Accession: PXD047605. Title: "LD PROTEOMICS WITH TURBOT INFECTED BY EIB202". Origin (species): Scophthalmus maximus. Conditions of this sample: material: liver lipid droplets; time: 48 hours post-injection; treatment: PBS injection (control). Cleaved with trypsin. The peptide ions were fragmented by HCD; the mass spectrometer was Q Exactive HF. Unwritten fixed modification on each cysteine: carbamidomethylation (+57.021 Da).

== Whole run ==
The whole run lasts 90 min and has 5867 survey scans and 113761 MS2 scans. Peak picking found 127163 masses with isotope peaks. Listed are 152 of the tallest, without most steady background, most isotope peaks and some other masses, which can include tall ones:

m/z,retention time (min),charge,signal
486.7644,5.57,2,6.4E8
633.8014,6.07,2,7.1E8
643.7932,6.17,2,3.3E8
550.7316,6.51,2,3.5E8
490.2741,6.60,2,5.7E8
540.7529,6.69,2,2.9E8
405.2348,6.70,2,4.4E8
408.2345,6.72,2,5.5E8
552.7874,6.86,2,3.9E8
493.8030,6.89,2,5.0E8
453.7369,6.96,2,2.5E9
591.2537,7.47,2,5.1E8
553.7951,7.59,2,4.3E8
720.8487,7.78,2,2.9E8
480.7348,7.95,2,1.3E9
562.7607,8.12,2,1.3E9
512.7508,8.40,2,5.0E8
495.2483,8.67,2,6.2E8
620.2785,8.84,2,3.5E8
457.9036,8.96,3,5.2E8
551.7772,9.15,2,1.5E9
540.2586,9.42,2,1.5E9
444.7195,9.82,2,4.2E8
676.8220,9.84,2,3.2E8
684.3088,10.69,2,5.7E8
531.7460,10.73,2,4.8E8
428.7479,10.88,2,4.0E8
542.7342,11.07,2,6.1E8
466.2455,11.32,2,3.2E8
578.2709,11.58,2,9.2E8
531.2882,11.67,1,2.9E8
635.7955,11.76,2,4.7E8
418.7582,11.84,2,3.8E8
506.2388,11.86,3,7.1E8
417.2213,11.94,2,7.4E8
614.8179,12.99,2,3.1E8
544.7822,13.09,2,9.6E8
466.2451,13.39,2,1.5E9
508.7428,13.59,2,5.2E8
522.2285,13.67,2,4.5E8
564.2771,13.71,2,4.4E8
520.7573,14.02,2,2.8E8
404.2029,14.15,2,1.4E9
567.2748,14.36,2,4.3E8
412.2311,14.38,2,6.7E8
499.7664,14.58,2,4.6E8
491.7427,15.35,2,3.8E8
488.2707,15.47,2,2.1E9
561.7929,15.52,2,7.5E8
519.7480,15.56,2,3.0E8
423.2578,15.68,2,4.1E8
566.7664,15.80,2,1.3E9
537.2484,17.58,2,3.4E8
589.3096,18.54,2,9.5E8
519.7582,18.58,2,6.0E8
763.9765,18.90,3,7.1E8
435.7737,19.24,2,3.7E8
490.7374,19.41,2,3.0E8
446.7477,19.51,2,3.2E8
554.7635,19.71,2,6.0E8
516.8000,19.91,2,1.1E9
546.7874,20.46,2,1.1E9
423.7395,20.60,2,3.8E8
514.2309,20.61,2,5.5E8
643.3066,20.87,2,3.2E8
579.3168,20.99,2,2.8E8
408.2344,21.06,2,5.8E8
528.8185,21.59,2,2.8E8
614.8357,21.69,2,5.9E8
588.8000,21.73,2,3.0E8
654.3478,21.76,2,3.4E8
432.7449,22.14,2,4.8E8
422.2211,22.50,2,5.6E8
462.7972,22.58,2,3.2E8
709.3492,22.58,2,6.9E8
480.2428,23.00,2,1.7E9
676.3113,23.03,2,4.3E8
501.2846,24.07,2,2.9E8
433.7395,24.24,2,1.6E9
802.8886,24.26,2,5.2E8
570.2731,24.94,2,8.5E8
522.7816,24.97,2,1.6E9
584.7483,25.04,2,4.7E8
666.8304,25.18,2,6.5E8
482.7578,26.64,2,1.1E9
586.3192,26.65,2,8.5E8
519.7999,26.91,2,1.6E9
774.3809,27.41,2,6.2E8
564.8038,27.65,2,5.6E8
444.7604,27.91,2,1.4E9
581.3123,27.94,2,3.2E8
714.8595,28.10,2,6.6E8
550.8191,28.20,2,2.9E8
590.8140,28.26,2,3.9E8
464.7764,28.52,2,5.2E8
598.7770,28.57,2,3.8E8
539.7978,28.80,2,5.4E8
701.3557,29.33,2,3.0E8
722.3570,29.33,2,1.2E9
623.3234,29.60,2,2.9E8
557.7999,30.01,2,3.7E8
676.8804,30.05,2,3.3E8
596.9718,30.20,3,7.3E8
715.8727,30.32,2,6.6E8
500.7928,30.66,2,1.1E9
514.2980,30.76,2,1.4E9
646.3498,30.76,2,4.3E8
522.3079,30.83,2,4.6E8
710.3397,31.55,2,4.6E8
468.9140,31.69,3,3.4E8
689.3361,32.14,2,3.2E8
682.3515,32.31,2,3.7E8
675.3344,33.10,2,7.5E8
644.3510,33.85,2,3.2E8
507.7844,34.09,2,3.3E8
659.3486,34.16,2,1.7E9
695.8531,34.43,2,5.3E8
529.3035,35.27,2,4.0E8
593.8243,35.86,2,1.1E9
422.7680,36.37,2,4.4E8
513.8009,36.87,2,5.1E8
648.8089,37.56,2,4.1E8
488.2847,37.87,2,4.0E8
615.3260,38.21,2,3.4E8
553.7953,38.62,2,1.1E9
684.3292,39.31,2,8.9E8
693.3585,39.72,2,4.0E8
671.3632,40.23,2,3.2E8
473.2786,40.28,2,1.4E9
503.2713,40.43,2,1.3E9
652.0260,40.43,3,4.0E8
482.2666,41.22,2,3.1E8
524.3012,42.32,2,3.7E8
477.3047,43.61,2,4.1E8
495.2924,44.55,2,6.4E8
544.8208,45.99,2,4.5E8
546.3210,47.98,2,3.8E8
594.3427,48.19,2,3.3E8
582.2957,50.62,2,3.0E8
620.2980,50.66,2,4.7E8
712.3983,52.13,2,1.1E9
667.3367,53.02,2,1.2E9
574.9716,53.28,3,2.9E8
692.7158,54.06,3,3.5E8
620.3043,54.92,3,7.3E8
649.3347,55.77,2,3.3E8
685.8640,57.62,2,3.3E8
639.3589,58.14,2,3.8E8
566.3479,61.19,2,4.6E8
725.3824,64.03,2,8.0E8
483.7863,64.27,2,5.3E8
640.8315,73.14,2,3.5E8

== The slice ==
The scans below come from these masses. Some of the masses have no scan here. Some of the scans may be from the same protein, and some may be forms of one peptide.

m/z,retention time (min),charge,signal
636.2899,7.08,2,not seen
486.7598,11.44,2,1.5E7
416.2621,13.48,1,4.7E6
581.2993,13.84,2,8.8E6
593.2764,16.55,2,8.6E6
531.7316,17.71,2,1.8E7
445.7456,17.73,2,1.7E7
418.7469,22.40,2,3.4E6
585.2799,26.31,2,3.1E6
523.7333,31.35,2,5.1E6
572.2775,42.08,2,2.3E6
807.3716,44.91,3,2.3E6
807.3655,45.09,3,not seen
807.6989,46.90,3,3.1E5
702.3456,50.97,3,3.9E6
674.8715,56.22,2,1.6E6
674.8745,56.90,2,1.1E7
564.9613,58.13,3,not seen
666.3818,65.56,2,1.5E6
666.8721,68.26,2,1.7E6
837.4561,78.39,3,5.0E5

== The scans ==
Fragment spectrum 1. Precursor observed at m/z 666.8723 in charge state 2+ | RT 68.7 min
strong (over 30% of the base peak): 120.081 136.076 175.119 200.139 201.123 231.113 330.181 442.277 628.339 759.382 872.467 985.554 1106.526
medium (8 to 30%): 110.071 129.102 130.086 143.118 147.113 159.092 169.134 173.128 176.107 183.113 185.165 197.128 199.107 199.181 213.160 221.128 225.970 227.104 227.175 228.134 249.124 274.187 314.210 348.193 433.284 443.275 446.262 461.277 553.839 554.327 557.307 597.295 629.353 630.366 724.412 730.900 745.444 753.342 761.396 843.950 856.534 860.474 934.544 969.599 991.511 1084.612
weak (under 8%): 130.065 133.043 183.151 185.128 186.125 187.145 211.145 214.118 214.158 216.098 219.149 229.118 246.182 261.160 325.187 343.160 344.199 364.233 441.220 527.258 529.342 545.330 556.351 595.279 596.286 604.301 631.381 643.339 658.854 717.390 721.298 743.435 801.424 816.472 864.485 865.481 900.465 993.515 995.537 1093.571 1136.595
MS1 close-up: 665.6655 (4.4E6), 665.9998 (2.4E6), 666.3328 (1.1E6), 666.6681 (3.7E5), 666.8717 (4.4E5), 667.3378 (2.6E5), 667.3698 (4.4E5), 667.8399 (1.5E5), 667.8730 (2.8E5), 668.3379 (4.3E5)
Peak assignments: 175.119 (y1) | 442.277 (y4) | 557.307 (y5) | 628.339 (y6) | 759.382 (y7) | 872.467 (y8) | 985.554 (y9) | 1084.612 (y10) | 249.124 (b2) | 348.193 (b3) | 461.277 (b4) | 231.113 (b2-H2O) | 330.181 (b3-H2O) | 556.351 (b5-H2O) | 221.128 (a2) | 433.284 (a4) | 173.128 (internal TV-CO) | 183.113 (internal TV-H2O) | 183.151 (internal PL-CO) | 185.165 (internal VL-CO) | 199.181 (internal LL-CO) | 201.123 (internal TV) | 211.145 (internal PL) | 213.160 (internal VL) | 227.175 (internal LL) | 314.210 (internal TVL) | 120.081 (imm. F)
Best match: FTVLLMAN[Deamidated]GPLR 99%

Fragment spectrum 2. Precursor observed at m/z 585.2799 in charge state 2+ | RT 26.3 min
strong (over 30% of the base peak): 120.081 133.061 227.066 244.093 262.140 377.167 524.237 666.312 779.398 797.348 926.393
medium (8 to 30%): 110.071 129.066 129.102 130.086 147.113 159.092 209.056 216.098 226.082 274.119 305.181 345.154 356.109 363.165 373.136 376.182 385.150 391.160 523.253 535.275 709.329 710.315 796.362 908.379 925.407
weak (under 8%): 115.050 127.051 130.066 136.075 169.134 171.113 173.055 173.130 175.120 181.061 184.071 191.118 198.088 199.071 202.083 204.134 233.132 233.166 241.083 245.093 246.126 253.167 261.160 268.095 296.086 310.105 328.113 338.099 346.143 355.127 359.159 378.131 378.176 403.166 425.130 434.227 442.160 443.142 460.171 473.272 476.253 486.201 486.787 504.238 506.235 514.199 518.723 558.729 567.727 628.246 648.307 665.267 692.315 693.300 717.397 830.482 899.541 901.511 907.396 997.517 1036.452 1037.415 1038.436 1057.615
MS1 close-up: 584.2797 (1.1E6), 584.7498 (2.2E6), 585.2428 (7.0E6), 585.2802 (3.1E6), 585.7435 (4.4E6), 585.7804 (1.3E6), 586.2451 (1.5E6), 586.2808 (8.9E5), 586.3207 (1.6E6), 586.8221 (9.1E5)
Peak assignments: 147.113 (y1) | 204.134 (y2) | 305.181 (y3) | 434.227 (y4) | 535.275 (y5) | 666.312 (y6) | 779.398 (y7) | 173.055 (b2) | 244.093 (b3) | 391.160 (b4) | 504.238 (b5) | 129.102 (y1-H2O) | 130.086 (y1-NH3) | 648.307 (y6-H2O) | 226.082 (b3-H2O) | 216.098 (a3) | 363.165 (a4) | 476.253 (a5) | 120.081 (imm. F)
Best match: GDAFIMTETGK 99%
Looks chimeric with: DQESWFNDK, 2+, precursor 584.75. Ions: 262.140 (y2) | 373.136 (b3) | 376.182 (y3) | 523.253 (y4) | 709.329 (y5) | 796.362 (y6) | 925.407 (y7)

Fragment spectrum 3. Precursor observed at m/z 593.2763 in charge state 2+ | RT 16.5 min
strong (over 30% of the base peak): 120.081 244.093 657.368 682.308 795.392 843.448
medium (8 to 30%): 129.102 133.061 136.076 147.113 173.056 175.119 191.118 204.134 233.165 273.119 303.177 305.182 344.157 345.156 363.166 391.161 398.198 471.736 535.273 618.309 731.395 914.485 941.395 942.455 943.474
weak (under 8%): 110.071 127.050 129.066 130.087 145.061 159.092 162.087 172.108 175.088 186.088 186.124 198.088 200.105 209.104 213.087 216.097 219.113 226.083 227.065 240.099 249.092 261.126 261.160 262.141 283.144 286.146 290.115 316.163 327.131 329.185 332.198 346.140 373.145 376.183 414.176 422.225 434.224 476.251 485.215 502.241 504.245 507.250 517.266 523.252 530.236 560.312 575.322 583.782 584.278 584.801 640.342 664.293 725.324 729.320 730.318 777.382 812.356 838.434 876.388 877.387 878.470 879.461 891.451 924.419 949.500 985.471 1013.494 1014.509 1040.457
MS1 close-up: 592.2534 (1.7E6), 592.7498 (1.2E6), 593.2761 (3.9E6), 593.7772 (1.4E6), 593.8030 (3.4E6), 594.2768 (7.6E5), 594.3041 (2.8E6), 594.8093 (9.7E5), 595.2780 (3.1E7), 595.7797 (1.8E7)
Relative to scan 2, this peptide measures about 15.99 Da heavier. The peaks in common include that scan's b3, b4, b5, y1, y2, y3, y4 and y5. Moved by the same mass: scan 2's y6 to 682.308, y7 to 795.392.
Peak assignments: 147.113 (y1) | 204.134 (y2) | 305.182 (y3) | 434.224 (y4) | 535.273 (y5) | 682.308 (y6) | 795.392 (y7) | 398.198 (y7^2+) | 942.455 (y8) | 471.736 (y8^2+) | 1013.494 (y9) | 507.250 (y9^2+) | 173.056 (b2) | 244.093 (b3) | 391.161 (b4) | 504.245 (b5) | 129.102 (y1-H2O) | 130.087 (y1-NH3) | 186.124 (y2-H2O) | 517.266 (y5-H2O) | 618.309 (y6-CH4SO) | 664.293 (y6-H2O) | 731.395 (y7-CH4SO) | 777.382 (y7-H2O) | 949.500 (y9-CH4SO) | 226.083 (b3-H2O) | 145.061 (a2) | 216.097 (a3) | 363.166 (a4) | 476.251 (a5) | 332.198 (internal AFI) | 120.081 (imm. F)
Best match: GDAFIM[Oxidation]TETGK 99%

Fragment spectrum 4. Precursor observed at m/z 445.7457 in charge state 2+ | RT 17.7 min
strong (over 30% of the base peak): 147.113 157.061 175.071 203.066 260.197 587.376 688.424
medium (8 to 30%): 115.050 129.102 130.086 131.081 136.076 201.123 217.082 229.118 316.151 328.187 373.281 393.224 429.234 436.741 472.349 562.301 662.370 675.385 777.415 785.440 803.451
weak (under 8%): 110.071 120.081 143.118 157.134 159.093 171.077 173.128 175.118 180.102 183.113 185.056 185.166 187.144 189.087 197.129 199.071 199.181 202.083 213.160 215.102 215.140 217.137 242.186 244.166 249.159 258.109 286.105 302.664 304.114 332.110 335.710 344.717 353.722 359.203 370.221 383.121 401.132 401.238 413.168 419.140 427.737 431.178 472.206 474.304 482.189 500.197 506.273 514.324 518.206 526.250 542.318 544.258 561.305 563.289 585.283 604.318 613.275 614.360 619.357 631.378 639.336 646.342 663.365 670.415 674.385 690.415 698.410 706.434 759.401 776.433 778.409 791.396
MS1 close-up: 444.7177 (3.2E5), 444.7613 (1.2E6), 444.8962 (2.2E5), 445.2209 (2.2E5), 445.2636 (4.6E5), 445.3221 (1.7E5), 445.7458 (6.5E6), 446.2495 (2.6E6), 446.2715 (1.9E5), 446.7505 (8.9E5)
Peak assignments: 147.113 (y1) | 260.197 (y2) | 373.281 (y3) | 472.349 (y4) | 587.376 (y5) | 688.424 (y6) | 344.717 (y6^2+) | 803.451 (y7) | 203.066 (b2) | 304.114 (b3) | 419.140 (b4) | 518.206 (b5) | 129.102 (y1-H2O) | 130.086 (y1-NH3) | 242.186 (y2-H2O) | 670.415 (y6-H2O) | 335.710 (y6-H2O^2+) | 785.440 (y7-H2O) | 393.224 (y7-H2O^2+) | 185.056 (b2-H2O) | 286.105 (b3-H2O) | 401.132 (b4-H2O) | 500.197 (b5-H2O) | 175.071 (a2) | 436.741 (p-H2O^2+) | 185.166 (internal VI-CO) | 189.087 (internal DT-CO) | 199.071 (internal DT-H2O) | 213.160 (internal VI) | 215.102 (internal DV) | 217.082 (internal DT) | 316.151 (internal TDV) | 328.187 (internal DVI) | 332.110 (internal DTD) | 429.234 (internal TDVI) | 431.178 (internal DTDV)
Best match: SDTDVILK 99%

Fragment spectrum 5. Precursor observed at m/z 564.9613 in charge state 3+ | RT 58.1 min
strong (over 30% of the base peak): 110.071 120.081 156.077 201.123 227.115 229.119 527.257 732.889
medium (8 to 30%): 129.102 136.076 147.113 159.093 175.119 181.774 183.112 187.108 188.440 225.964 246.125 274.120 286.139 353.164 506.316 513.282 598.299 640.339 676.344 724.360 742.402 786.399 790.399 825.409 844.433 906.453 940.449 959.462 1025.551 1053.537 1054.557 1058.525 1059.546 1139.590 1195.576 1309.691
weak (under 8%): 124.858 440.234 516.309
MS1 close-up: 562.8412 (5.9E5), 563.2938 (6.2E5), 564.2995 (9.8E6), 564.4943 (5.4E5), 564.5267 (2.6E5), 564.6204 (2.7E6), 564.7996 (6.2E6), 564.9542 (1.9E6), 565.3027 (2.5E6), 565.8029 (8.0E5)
Peak assignments: 156.077 (y1) | 227.115 (y2) | 527.257 (y5) | 640.339 (y6) | 844.433 (y8) | 959.462 (y9) | 1058.525 (y10) | 1195.576 (y11) | 598.299 (y11^2+) | 676.344 (y13^2+) | 732.889 (y14^2+) | 790.399 (y15^2+) | 229.119 (b2) | 1053.537 (b10) | 724.360 (y14-NH3^2+) | 201.123 (a2) | 286.139 (internal DLG) | 110.071 (imm. H) | 120.081 (imm. F)
Best match: IDLGVHVDGFISNVAH 99%

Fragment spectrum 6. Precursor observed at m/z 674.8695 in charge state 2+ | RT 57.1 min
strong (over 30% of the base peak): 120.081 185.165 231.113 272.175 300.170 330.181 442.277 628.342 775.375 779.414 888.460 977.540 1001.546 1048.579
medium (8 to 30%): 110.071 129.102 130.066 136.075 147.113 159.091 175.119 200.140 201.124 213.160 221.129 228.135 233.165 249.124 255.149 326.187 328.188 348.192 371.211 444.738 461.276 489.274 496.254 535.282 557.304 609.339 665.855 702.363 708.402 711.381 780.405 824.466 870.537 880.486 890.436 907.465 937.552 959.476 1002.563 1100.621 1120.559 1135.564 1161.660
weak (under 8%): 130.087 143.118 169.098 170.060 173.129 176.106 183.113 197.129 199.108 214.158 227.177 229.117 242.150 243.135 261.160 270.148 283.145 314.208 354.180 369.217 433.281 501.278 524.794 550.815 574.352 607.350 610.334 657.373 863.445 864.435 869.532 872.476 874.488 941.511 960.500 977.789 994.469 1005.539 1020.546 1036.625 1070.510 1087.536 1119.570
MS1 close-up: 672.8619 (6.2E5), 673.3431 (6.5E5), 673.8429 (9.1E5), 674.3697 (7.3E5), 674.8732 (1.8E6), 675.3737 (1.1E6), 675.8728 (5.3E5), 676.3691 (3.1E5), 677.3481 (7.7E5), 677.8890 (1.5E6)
Compared with scan 1, the neutral mass is about 15.99 Da heavier. Shared peaks include scan 1's b2, b3, b4, y1, y4, y5 and y6. Shifted by that mass: that scan's y7 to 775.375, y8 to 888.460, y9 to 1001.546, y10 to 1100.621.
Peak assignments: 175.119 (y1) | 442.277 (y4) | 557.304 (y5) | 628.342 (y6) | 775.375 (y7) | 888.460 (y8) | 444.738 (y8^2+) | 1001.546 (y9) | 501.278 (y9^2+) | 1100.621 (y10) | 550.815 (y10^2+) | 249.124 (b2) | 348.192 (b3) | 461.276 (b4) | 907.465 (b8) | 711.381 (y7-CH4SO) | 824.466 (y8-CH4SO) | 937.552 (y9-CH4SO) | 231.113 (b2-H2O) | 330.181 (b3-H2O) | 890.436 (b8-NH3) | 221.129 (a2) | 433.281 (a4) | 665.855 (p-H2O^2+) | 314.208 (internal TVL) | 120.081 (imm. F)
Best match: FTVLLM[Oxidation]AN[Deamidated]GPLR 98%

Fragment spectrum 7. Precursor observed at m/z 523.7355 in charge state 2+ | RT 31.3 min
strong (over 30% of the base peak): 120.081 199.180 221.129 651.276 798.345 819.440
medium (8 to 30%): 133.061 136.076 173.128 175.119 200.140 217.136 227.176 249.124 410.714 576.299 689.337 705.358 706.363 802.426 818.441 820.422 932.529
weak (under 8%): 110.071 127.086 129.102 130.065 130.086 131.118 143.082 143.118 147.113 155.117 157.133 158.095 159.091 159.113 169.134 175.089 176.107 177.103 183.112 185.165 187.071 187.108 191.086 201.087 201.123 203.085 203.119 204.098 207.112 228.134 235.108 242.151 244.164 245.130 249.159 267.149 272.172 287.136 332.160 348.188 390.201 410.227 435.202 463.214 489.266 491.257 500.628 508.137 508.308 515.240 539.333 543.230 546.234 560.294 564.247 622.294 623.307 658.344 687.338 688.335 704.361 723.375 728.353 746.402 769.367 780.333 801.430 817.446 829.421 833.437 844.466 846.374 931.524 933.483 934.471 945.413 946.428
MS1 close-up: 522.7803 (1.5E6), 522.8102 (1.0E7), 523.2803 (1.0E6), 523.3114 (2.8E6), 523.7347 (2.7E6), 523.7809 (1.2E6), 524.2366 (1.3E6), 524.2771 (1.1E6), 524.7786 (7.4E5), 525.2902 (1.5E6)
Peak assignments: 175.119 (y1) | 435.202 (y3) | 564.247 (y4) | 651.276 (y5) | 798.345 (y6) | 945.413 (y7) | 249.124 (b2) | 158.095 (y1-NH3) | 287.136 (y2-NH3) | 546.234 (y4-H2O) | 780.333 (y6-H2O) | 221.129 (a2) | 207.112 (internal FS-CO) | 235.108 (internal FS) | 120.081 (imm. F)
Best match: TFFSEMER 99%

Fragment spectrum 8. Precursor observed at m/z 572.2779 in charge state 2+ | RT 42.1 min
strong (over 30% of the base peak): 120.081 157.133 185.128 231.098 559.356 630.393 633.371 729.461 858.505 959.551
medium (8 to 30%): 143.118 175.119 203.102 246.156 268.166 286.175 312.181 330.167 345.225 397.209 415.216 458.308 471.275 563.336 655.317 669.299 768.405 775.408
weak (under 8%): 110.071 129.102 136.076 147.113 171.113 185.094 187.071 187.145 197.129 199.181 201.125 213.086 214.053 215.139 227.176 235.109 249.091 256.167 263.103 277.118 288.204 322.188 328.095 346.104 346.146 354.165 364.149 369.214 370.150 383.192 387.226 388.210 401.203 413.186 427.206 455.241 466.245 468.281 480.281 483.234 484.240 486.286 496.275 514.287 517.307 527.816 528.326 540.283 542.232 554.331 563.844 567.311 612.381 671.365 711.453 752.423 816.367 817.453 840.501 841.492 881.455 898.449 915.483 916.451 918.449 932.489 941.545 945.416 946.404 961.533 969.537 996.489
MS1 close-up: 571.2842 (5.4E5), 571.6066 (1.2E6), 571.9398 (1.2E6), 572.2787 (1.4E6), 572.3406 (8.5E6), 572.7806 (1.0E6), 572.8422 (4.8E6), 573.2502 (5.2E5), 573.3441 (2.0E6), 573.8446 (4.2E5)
Peak assignments: 175.119 (y1) | 288.204 (y2) | 633.371 (y5) | 881.455 (y7) | 996.489 (y8) | 263.103 (b2) | 364.149 (b3) | 817.453 (y7-CH4SO) | 932.489 (y8-CH4SO) | 346.146 (b3-H2O) | 235.109 (a2) | 540.283 (p-CH4SO^2+) | 120.081 (imm. F)
Best match: FDTM[Oxidation]PFTLR 90%
Looks chimeric with: ALTEVATLVAR, 2+, precursor 572.34. Ions: 185.128 (b2) | 246.156 (y2) | 286.175 (b3) | 345.225 (y3) | 415.216 (b4) | 458.308 (y4) | 514.287 (b5) | 559.356 (y5) | 630.393 (y6) | 729.461 (y7) | 858.505 (y8) | 959.551 (y9)

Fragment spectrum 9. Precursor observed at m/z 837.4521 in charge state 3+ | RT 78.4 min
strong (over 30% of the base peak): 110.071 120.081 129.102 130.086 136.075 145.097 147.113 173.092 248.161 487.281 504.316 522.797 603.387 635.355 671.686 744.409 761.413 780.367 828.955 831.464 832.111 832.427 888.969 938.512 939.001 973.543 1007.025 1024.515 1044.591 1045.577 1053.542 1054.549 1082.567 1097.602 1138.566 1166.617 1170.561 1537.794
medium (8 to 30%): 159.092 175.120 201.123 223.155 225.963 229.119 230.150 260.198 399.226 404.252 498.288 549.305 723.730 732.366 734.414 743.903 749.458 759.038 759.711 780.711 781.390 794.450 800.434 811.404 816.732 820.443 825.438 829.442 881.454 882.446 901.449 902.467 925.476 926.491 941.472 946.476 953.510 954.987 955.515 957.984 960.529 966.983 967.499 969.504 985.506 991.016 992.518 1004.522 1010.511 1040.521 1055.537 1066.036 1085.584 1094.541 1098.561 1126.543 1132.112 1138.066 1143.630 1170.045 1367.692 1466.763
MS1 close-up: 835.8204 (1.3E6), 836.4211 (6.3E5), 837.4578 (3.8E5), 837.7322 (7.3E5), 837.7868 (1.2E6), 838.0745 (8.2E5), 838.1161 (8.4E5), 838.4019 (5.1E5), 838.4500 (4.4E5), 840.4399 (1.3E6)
Relative to scan 5, the neutral mass is about 817.47 Da heavier. Recurring here: that scan's b2 and b10. Moved by the same mass, divided by the ion's charge: that scan's y1 to 973.543 (y9 here), y2 to 1044.591 (y10 here), y11^2+ to 1007.025 (y19^2+ here).
Peak assignments: 147.113 (y1) | 248.161 (y2) | 404.252 (y4) | 749.458 (y7) | 973.543 (y9) | 487.281 (y9^2+) | 1044.591 (y10) | 522.797 (y10^2+) | 831.464 (y16^2+) | 888.969 (y17^2+) | 938.512 (y18^2+) | 1007.025 (y19^2+) | 761.413 (y22^3+) | 229.119 (b2) | 399.226 (b4) | 498.288 (b5) | 635.355 (b6) | 734.414 (b7) | 1053.542 (b10) | 1166.617 (b11) | 1367.692 (b13) | 1466.763 (b14) | 1537.794 (b15) | 881.454 (b17^2+) | 954.987 (b18^2+) | 1004.522 (b19^2+) | 1082.567 (b21^2+) | 1132.112 (b22^2+) | 129.102 (y1-H2O) | 130.086 (y1-NH3) | 230.150 (y2-H2O) | 946.476 (b18-NH3^2+) | 201.123 (a2) | 110.071 (imm. H) | 120.081 (imm. F)
Best match: IDLGVHVDGFISNVAHSFVVGVTK 99%

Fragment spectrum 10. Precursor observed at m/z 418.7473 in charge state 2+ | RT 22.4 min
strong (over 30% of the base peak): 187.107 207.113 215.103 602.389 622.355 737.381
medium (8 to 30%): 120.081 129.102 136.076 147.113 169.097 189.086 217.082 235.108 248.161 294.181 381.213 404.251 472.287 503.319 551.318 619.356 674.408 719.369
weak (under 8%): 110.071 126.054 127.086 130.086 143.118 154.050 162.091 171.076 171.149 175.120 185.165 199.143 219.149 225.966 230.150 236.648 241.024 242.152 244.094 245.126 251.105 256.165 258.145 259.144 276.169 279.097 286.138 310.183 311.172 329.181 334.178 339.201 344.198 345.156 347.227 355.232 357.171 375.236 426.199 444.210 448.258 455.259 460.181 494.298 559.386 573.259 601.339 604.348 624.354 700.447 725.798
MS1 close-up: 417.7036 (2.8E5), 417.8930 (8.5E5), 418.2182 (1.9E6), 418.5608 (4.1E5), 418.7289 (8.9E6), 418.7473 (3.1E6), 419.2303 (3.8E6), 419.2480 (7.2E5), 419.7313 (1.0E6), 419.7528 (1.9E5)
Against scan 9, the neutral mass is about 1673.85 Da lighter. Recurring here: scan 9's y1, y2 and y4.
Peak assignments: 147.113 (y1) | 248.161 (y2) | 347.227 (y3) | 404.251 (y4) | 503.319 (y5) | 602.389 (y6) | 375.236 (y7^2+) | 235.108 (b2) | 334.178 (b3) | 129.102 (y1-H2O) | 130.086 (y1-NH3) | 230.150 (y2-H2O) | 207.113 (a2) | 256.165 (internal VVG) | 258.145 (internal GVT) | 355.232 (internal VVGV) | 120.081 (imm. F)
Best match: SFVVGVTK 99%

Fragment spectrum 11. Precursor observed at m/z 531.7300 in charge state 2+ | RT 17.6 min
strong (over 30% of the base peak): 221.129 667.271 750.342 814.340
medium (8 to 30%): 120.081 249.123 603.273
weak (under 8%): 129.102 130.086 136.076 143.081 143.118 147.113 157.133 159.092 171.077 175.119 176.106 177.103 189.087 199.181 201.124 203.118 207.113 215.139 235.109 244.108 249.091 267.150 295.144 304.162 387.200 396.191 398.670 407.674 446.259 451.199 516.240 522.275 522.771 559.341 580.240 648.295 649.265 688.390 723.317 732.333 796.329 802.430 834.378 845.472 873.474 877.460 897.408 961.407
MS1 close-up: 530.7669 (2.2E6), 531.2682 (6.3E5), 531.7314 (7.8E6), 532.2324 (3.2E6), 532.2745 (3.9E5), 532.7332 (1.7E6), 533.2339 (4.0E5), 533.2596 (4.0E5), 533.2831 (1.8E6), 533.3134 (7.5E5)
Compared with scan 7, the neutral mass is about 15.99 Da heavier. Shared peaks include scan 7's b2 and y1. Shifted by that mass: that scan's y3 to 451.199, y4 to 580.240, y5 to 667.271, y6 to 814.340, y7 to 961.407.
Peak assignments: 175.119 (y1) | 304.162 (y2) | 451.199 (y3) | 580.240 (y4) | 667.271 (y5) | 814.340 (y6) | 407.674 (y6^2+) | 961.407 (y7) | 249.123 (b2) | 396.191 (b3) | 387.200 (y3-CH4SO) | 516.240 (y4-CH4SO) | 603.273 (y5-CH4SO) | 649.265 (y5-H2O) | 750.342 (y6-CH4SO) | 796.329 (y6-H2O) | 398.670 (y6-H2O^2+) | 897.408 (y7-CH4SO) | 221.129 (a2) | 207.113 (internal FS-CO) | 235.109 (internal FS) | 267.150 (internal FF-CO) | 295.144 (internal FF) | 120.081 (imm. F)
Best match: TFFSEM[Oxidation]ER 99%

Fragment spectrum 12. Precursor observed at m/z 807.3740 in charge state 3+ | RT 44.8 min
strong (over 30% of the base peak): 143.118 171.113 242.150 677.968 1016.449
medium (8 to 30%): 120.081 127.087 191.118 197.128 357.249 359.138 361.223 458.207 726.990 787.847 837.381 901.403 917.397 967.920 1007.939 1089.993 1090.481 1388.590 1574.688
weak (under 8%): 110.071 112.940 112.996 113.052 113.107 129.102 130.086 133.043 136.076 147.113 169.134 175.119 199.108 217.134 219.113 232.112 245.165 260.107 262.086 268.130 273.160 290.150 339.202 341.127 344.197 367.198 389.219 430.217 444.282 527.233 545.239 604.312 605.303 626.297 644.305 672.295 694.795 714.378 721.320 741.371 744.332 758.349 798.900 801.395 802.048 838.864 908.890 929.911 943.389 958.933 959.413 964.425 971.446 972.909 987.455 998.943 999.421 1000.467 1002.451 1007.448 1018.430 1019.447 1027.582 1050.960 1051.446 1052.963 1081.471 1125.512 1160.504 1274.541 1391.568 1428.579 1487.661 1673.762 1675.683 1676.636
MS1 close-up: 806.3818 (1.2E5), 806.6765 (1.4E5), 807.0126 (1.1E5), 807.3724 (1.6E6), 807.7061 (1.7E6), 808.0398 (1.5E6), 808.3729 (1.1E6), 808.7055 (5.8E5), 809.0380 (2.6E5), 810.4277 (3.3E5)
Peak assignments: 147.113 (y1) | 357.249 (y3) | 444.282 (y4) | 604.312 (y5) | 741.371 (y6) | 901.403 (y7) | 1000.467 (y8) | 1160.504 (y9) | 1274.541 (y10) | 1388.590 (y11) | 694.795 (y11^2+) | 1487.661 (y12) | 744.332 (y12^2+) | 1574.688 (y13) | 787.847 (y13^2+) | 1673.762 (y14) | 837.381 (y14^2+) | 917.397 (y15^2+) | 967.920 (y16^2+) | 1016.449 (y17^2+) | 726.990 (y18^3+) | 171.113 (b2) | 242.150 (b3) | 389.219 (b4) | 129.102 (y1-H2O) | 130.086 (y1-NH3) | 959.413 (y16-NH3^2+) | 1007.448 (y17-H2O^2+) | 1007.939 (y17-NH3^2+) | 1081.471 (y18-NH3^2+) | 143.118 (a2) | 361.223 (a4) | 191.118 (internal AF-CO) | 199.108 (internal PT) | 219.113 (internal AF) | 232.112 (internal CV-CO) | 260.107 (internal CV) | 262.086 (internal TC) | 341.127 (internal PTC-H2O) | 359.138 (internal PTC) | 458.207 (internal PTCV) | 545.239 (internal PTCVS) | 644.305 (internal PTCVSV) | 110.071 (imm. H) | 120.081 (imm. F) | 133.043 (imm. C(cam))
Best match: GIAFPTCVSVNNCVCHCSPLK 99%

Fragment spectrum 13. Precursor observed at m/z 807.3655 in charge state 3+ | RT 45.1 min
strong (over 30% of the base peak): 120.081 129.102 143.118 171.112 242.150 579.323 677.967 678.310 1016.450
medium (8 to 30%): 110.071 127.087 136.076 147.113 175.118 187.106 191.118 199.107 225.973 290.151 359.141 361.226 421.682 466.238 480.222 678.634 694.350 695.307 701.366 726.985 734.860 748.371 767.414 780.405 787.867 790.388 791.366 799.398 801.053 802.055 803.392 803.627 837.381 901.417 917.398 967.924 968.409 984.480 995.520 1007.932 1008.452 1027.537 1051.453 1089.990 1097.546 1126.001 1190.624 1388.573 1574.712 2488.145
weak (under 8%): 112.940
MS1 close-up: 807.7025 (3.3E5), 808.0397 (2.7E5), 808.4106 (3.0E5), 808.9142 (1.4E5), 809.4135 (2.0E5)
Same precursor as scan 12 and at about the same time. The peaks in common include that scan's y1, y7, y11, y13, y14^2+, y15^2+, y16^2+ and y17^2+.
Peak assignments: 147.113 (y1) | 901.417 (y7) | 1388.573 (y11) | 1574.712 (y13) | 837.381 (y14^2+) | 917.398 (y15^2+) | 967.924 (y16^2+) | 1016.450 (y17^2+) | 1089.990 (y18^2+) | 171.112 (b2) | 242.150 (b3) | 129.102 (y1-H2O) | 1007.932 (y17-NH3^2+) | 143.118 (a2) | 187.106 (internal VS) | 199.107 (internal PT) | 359.141 (internal PTC) | 110.071 (imm. H) | 120.081 (imm. F)
Best match: GIAFPTCVSVNNCVCHCSPLK 90%

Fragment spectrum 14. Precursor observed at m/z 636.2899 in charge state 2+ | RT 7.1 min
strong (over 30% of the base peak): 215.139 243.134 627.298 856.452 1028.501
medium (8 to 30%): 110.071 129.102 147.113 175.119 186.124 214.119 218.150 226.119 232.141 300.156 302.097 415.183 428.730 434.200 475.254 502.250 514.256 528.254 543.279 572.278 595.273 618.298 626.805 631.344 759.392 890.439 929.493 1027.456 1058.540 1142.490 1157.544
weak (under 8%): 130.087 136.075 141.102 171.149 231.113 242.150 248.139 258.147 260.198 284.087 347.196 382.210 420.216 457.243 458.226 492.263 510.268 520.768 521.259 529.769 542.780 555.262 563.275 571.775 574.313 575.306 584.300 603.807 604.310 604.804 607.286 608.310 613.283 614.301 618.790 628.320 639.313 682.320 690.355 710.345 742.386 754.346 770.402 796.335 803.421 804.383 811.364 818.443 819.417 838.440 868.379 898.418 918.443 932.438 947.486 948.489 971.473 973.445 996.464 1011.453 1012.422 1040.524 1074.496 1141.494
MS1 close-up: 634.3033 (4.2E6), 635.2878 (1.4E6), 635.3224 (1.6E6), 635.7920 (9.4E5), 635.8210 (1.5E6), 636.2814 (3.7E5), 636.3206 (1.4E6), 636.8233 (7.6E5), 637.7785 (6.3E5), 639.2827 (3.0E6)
Peak assignments: 147.113 (y1) | 260.198 (y2) | 575.306 (y5) | 803.421 (y7) | 918.443 (y8) | 528.254 (y9^2+) | 129.102 (y1-H2O) | 130.087 (y1-NH3) | 627.298 (p-H2O^2+) | 110.071 (imm. H)
Best match: SEHDVEDAELK 70%

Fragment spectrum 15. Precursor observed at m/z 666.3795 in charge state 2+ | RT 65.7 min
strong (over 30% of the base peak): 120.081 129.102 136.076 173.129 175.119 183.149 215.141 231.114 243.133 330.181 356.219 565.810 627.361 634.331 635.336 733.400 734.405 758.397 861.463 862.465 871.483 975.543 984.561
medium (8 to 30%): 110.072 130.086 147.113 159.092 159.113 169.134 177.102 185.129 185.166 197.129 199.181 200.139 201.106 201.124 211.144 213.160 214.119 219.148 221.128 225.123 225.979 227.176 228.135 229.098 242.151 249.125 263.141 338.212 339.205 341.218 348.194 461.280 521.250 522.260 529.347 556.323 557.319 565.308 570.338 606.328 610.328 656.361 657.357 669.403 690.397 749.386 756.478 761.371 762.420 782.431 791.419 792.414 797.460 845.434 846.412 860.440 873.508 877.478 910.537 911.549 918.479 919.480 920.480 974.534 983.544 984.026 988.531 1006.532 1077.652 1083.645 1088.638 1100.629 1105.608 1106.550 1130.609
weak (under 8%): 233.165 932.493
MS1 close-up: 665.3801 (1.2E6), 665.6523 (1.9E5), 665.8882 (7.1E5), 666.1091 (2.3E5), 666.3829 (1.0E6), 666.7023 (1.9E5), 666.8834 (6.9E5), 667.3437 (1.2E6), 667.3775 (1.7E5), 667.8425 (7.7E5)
Compared with scan 1, this peptide measures about 0.99 Da lighter. Recurring here: scan 1's b2, b3, b4 and y1. Shifted by that mass: scan 1's y5 to 556.323, y6 to 627.361, y7 to 758.397, y8 to 871.483, y9 to 984.561.
Peak assignments: 175.119 (y1) | 556.323 (y5) | 627.361 (y6) | 758.397 (y7) | 871.483 (y8) | 984.561 (y9) | 1083.645 (y10) | 249.125 (b2) | 348.194 (b3) | 461.280 (b4) | 610.328 (y6-NH3) | 231.114 (b2-H2O) | 330.181 (b3-H2O) | 221.128 (a2) | 120.081 (imm. F)
Best match: FTVLLMANGPLR 99%

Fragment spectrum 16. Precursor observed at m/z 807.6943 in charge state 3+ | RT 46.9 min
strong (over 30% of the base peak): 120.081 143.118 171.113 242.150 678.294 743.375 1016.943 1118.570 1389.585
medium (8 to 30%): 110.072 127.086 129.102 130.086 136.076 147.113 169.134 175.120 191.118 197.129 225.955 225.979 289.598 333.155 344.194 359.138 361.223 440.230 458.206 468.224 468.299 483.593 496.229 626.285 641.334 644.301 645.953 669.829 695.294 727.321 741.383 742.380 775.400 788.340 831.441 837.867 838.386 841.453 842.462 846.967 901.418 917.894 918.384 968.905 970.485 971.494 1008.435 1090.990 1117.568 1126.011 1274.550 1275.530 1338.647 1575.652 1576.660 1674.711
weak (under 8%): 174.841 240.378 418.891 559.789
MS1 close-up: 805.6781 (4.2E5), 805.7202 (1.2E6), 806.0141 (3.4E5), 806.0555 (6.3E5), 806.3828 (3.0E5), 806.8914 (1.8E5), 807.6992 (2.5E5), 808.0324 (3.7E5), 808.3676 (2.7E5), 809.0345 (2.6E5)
Compared with scan 12, the neutral mass is about 0.96 Da heavier. Shared peaks include scan 12's b2, b3, y1, y6, y7 and y10. Shifted by that mass, divided by the ion's charge: that scan's y13 to 1575.652, y13^2+ to 788.340, y14 to 1674.711, y14^2+ to 837.867, y15^2+ to 917.894.
Peak assignments: 147.113 (y1) | 741.383 (y6) | 901.418 (y7) | 1274.550 (y10) | 1389.585 (y11) | 695.294 (y11^2+) | 1575.652 (y13) | 788.340 (y13^2+) | 1674.711 (y14) | 837.867 (y14^2+) | 917.894 (y15^2+) | 1016.943 (y17^2+) | 727.321 (y18^3+) | 1126.011 (y19^2+) | 171.113 (b2) | 242.150 (b3) | 129.102 (y1-H2O) | 130.086 (y1-NH3) | 1008.435 (y17-NH3^2+) | 143.118 (a2) | 359.138 (internal PTC) | 458.206 (internal PTCV) | 110.072 (imm. H) | 120.081 (imm. F) | 1576.660 (y13 13C)
Best match: GIAFPTCVSVN[Deamidated]NCVCHCSPLK 60%; else GIAFPTCVSVNN[Deamidated]CVCHCSPLK 35%

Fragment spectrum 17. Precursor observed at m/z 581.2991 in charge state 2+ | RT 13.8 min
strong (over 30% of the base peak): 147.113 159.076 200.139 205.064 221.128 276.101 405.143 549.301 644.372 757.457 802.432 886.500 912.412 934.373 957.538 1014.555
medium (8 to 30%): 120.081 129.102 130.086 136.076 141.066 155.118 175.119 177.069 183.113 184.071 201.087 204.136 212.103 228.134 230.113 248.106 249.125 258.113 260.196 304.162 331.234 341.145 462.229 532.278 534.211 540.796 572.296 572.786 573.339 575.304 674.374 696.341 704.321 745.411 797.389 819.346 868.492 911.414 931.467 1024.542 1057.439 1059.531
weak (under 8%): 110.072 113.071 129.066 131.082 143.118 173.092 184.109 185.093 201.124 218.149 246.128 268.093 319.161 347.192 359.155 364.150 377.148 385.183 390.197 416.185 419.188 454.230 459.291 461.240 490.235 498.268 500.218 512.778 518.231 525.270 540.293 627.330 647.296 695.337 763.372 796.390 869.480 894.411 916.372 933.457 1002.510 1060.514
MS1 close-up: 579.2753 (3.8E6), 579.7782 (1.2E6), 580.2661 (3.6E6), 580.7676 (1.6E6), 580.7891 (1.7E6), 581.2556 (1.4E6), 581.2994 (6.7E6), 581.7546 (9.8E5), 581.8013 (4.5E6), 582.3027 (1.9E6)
Peak assignments: 147.113 (y1) | 260.196 (y2) | 331.234 (y3) | 459.291 (y4) | 573.339 (y5) | 644.372 (y6) | 757.457 (y7) | 886.500 (y8) | 957.538 (y9) | 1014.555 (y10) | 205.064 (b2) | 276.101 (b3) | 405.143 (b4) | 518.231 (b5) | 129.102 (y1-H2O) | 130.086 (y1-NH3) | 868.492 (y8-H2O) | 869.480 (y8-NH3) | 141.066 (b2-CH4SO) | 212.103 (b3-CH4SO) | 341.145 (b4-CH4SO) | 454.230 (b5-CH4SO) | 500.218 (b5-H2O) | 525.270 (b6-CH4SO) | 177.069 (a2) | 248.106 (a3) | 377.148 (a4) | 490.235 (a5) | 549.301 (p-CH4SO^2+) | 572.296 (p-H2O^2+) | 572.786 (p-NH3^2+) | 385.183 (internal ANQA)
Best match: M[Oxidation]GAEIANQALK 99%
Looks chimeric with: NLDDGLDDER, 2+, precursor 581.25. Ions: 175.119 (y1) | 228.134 (b2) | 304.162 (y2) | 419.188 (y3) | 647.296 (y5) | 704.321 (y6) | 819.346 (y7) | 934.373 (y8)

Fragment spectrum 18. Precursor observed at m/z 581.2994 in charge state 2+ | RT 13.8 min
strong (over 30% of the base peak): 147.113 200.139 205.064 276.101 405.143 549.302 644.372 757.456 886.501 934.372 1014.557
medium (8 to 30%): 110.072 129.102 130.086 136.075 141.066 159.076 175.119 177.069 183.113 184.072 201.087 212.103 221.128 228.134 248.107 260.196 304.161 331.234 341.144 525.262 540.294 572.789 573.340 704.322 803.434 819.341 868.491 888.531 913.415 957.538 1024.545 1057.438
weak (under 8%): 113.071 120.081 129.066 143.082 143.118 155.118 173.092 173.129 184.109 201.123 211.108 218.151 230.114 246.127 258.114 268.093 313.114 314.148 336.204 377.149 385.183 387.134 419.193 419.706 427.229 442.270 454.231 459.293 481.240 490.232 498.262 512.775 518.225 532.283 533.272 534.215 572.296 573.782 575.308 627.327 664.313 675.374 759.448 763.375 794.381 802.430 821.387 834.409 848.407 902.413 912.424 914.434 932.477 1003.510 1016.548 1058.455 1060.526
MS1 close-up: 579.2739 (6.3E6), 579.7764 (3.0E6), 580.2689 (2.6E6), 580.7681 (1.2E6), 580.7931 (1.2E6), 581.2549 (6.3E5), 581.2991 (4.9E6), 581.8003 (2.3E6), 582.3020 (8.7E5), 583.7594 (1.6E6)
The same precursor as scan 17 and at about the same time. Shared peaks include that scan's y3, y4, y5, y6, y7, y8, y9 and y10.
Peak assignments: 147.113 (y1) | 260.196 (y2) | 331.234 (y3) | 459.293 (y4) | 573.340 (y5) | 644.372 (y6) | 757.456 (y7) | 886.501 (y8) | 957.538 (y9) | 1014.557 (y10) | 205.064 (b2) | 276.101 (b3) | 405.143 (b4) | 518.225 (b5) | 129.102 (y1-H2O) | 130.086 (y1-NH3) | 442.270 (y4-NH3) | 868.491 (y8-H2O) | 141.066 (b2-CH4SO) | 212.103 (b3-CH4SO) | 341.144 (b4-CH4SO) | 387.134 (b4-H2O) | 454.231 (b5-CH4SO) | 177.069 (a2) | 248.107 (a3) | 377.149 (a4) | 490.232 (a5) | 549.302 (p-CH4SO^2+) | 572.296 (p-H2O^2+) | 572.789 (p-NH3^2+) | 129.066 (internal GA) | 173.092 (internal AE-CO) | 201.087 (internal AE) | 314.148 (internal ANQ) | 385.183 (internal ANQA) | 427.229 (internal IANQ)
Best match: M[Oxidation]GAEIANQALK 99%

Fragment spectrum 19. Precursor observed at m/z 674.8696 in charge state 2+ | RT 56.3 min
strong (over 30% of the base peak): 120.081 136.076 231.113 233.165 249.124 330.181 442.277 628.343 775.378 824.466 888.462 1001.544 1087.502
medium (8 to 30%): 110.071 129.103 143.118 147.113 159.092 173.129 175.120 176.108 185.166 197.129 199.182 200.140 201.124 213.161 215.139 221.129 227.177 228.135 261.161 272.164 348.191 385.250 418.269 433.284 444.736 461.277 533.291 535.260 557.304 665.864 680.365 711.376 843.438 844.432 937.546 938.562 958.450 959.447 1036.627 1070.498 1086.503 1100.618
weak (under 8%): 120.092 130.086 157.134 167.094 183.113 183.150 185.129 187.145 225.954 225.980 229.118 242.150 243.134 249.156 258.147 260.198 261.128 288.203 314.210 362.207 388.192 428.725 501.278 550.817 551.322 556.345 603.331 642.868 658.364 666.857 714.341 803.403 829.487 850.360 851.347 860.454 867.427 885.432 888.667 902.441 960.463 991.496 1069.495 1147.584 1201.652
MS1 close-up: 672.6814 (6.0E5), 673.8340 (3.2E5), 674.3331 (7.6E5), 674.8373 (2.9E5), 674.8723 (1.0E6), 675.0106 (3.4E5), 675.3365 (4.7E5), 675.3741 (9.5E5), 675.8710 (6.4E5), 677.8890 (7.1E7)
The same precursor as scan 6. The peaks in common include that scan's y6, y7, y8, y8^2+, y9, y9^2+, y10 and y10^2+.
Peak assignments: 175.120 (y1) | 288.203 (y2) | 385.250 (y3) | 442.277 (y4) | 557.304 (y5) | 628.343 (y6) | 775.378 (y7) | 388.192 (y7^2+) | 888.462 (y8) | 444.736 (y8^2+) | 1001.544 (y9) | 501.278 (y9^2+) | 1100.618 (y10) | 550.817 (y10^2+) | 1201.652 (y11) | 249.124 (b2) | 348.191 (b3) | 461.277 (b4) | 711.376 (y7-CH4SO) | 824.466 (y8-CH4SO) | 937.546 (y9-CH4SO) | 231.113 (b2-H2O) | 330.181 (b3-H2O) | 556.345 (b5-H2O) | 221.129 (a2) | 433.284 (a4) | 642.868 (p-CH4SO^2+) | 665.864 (p-H2O^2+) | 173.129 (internal TV-CO) | 183.113 (internal TV-H2O) | 185.166 (internal VL-CO) | 199.182 (internal LL-CO) | 201.124 (internal TV) | 213.161 (internal VL) | 227.177 (internal LL) | 261.128 (internal LM[Oxidation]) | 314.210 (internal TVL) | 120.081 (imm. F) | 551.322 (y10^2+ 13C)
Best match: FTVLLM[Oxidation]AN[Deamidated]GPLR 99%

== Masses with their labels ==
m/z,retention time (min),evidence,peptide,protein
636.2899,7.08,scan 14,SEHDVEDAELK (uncertain),"Putative proliferation-associated protein 2G4-like (A0A2U9BZT8), if the peptide is right"
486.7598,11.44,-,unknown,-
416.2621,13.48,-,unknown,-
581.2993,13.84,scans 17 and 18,M[Oxidation]GAEIANQALK,Putative proliferation-associated protein 2G4-like (A0A2U9BZT8)
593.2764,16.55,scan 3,GDAFIM[Oxidation]TETGK,Putative proliferation-associated protein 2G4-like (A0A2U9BZT8)
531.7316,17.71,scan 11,TFFSEM[Oxidation]ER,Putative proliferation-associated protein 2G4-like (A0A2U9BZT8)
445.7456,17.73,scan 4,SDTDVILK,Putative proliferation-associated protein 2G4-like (A0A2U9BZT8)
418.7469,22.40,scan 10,SFVVGVTK,Putative proliferation-associated protein 2G4-like (A0A2U9BZT8)
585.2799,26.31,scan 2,GDAFIMTETGK,Putative proliferation-associated protein 2G4-like (A0A2U9BZT8)
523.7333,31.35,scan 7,TFFSEMER,Putative proliferation-associated protein 2G4-like (A0A2U9BZT8)
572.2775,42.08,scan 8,FDTM[Oxidation]PFTLR,Putative proliferation-associated protein 2G4-like (A0A2U9BZT8)
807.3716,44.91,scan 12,GIAFPTCVSVNNCVCHCSPLK,Putative proliferation-associated protein 2G4-like (A0A2U9BZT8)
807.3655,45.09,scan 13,GIAFPTCVSVNNCVCHCSPLK,Putative proliferation-associated protein 2G4-like (A0A2U9BZT8)
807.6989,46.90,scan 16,GIAFPTCVSVN[Deamidated]NCVCHCSPLK (site uncertain),Putative proliferation-associated protein 2G4-like (A0A2U9BZT8)
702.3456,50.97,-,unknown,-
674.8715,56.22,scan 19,FTVLLM[Oxidation]AN[Deamidated]GPLR,Putative proliferation-associated protein 2G4-like (A0A2U9BZT8)
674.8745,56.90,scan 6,FTVLLM[Oxidation]AN[Deamidated]GPLR,Putative proliferation-associated protein 2G4-like (A0A2U9BZT8)
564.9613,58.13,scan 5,IDLGVHVDGFISNVAH,Putative proliferation-associated protein 2G4-like (A0A2U9BZT8)
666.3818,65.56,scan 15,FTVLLMANGPLR,Putative proliferation-associated protein 2G4-like (A0A2U9BZT8)
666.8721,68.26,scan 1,FTVLLMAN[Deamidated]GPLR,Putative proliferation-associated protein 2G4-like (A0A2U9BZT8)
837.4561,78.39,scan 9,IDLGVHVDGFISNVAHSFVVGVTK,Putative proliferation-associated protein 2G4-like (A0A2U9BZT8)

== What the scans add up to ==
- Scans 1, 2, 3, 4, 5, 6, 7, 8, 9, 10, 11, 12, 13, 15, 16, 17, 18 and 19: 10 peptides of Putative proliferation-associated protein 2G4-like (SMAX5B_014978, A0A2U9BZT8). These scans cover residues 23-33, 52-62, 73-101, 108-131, 264-271, 273-281 and 321-332 of its 392 residues. Scan 14 may belong here too.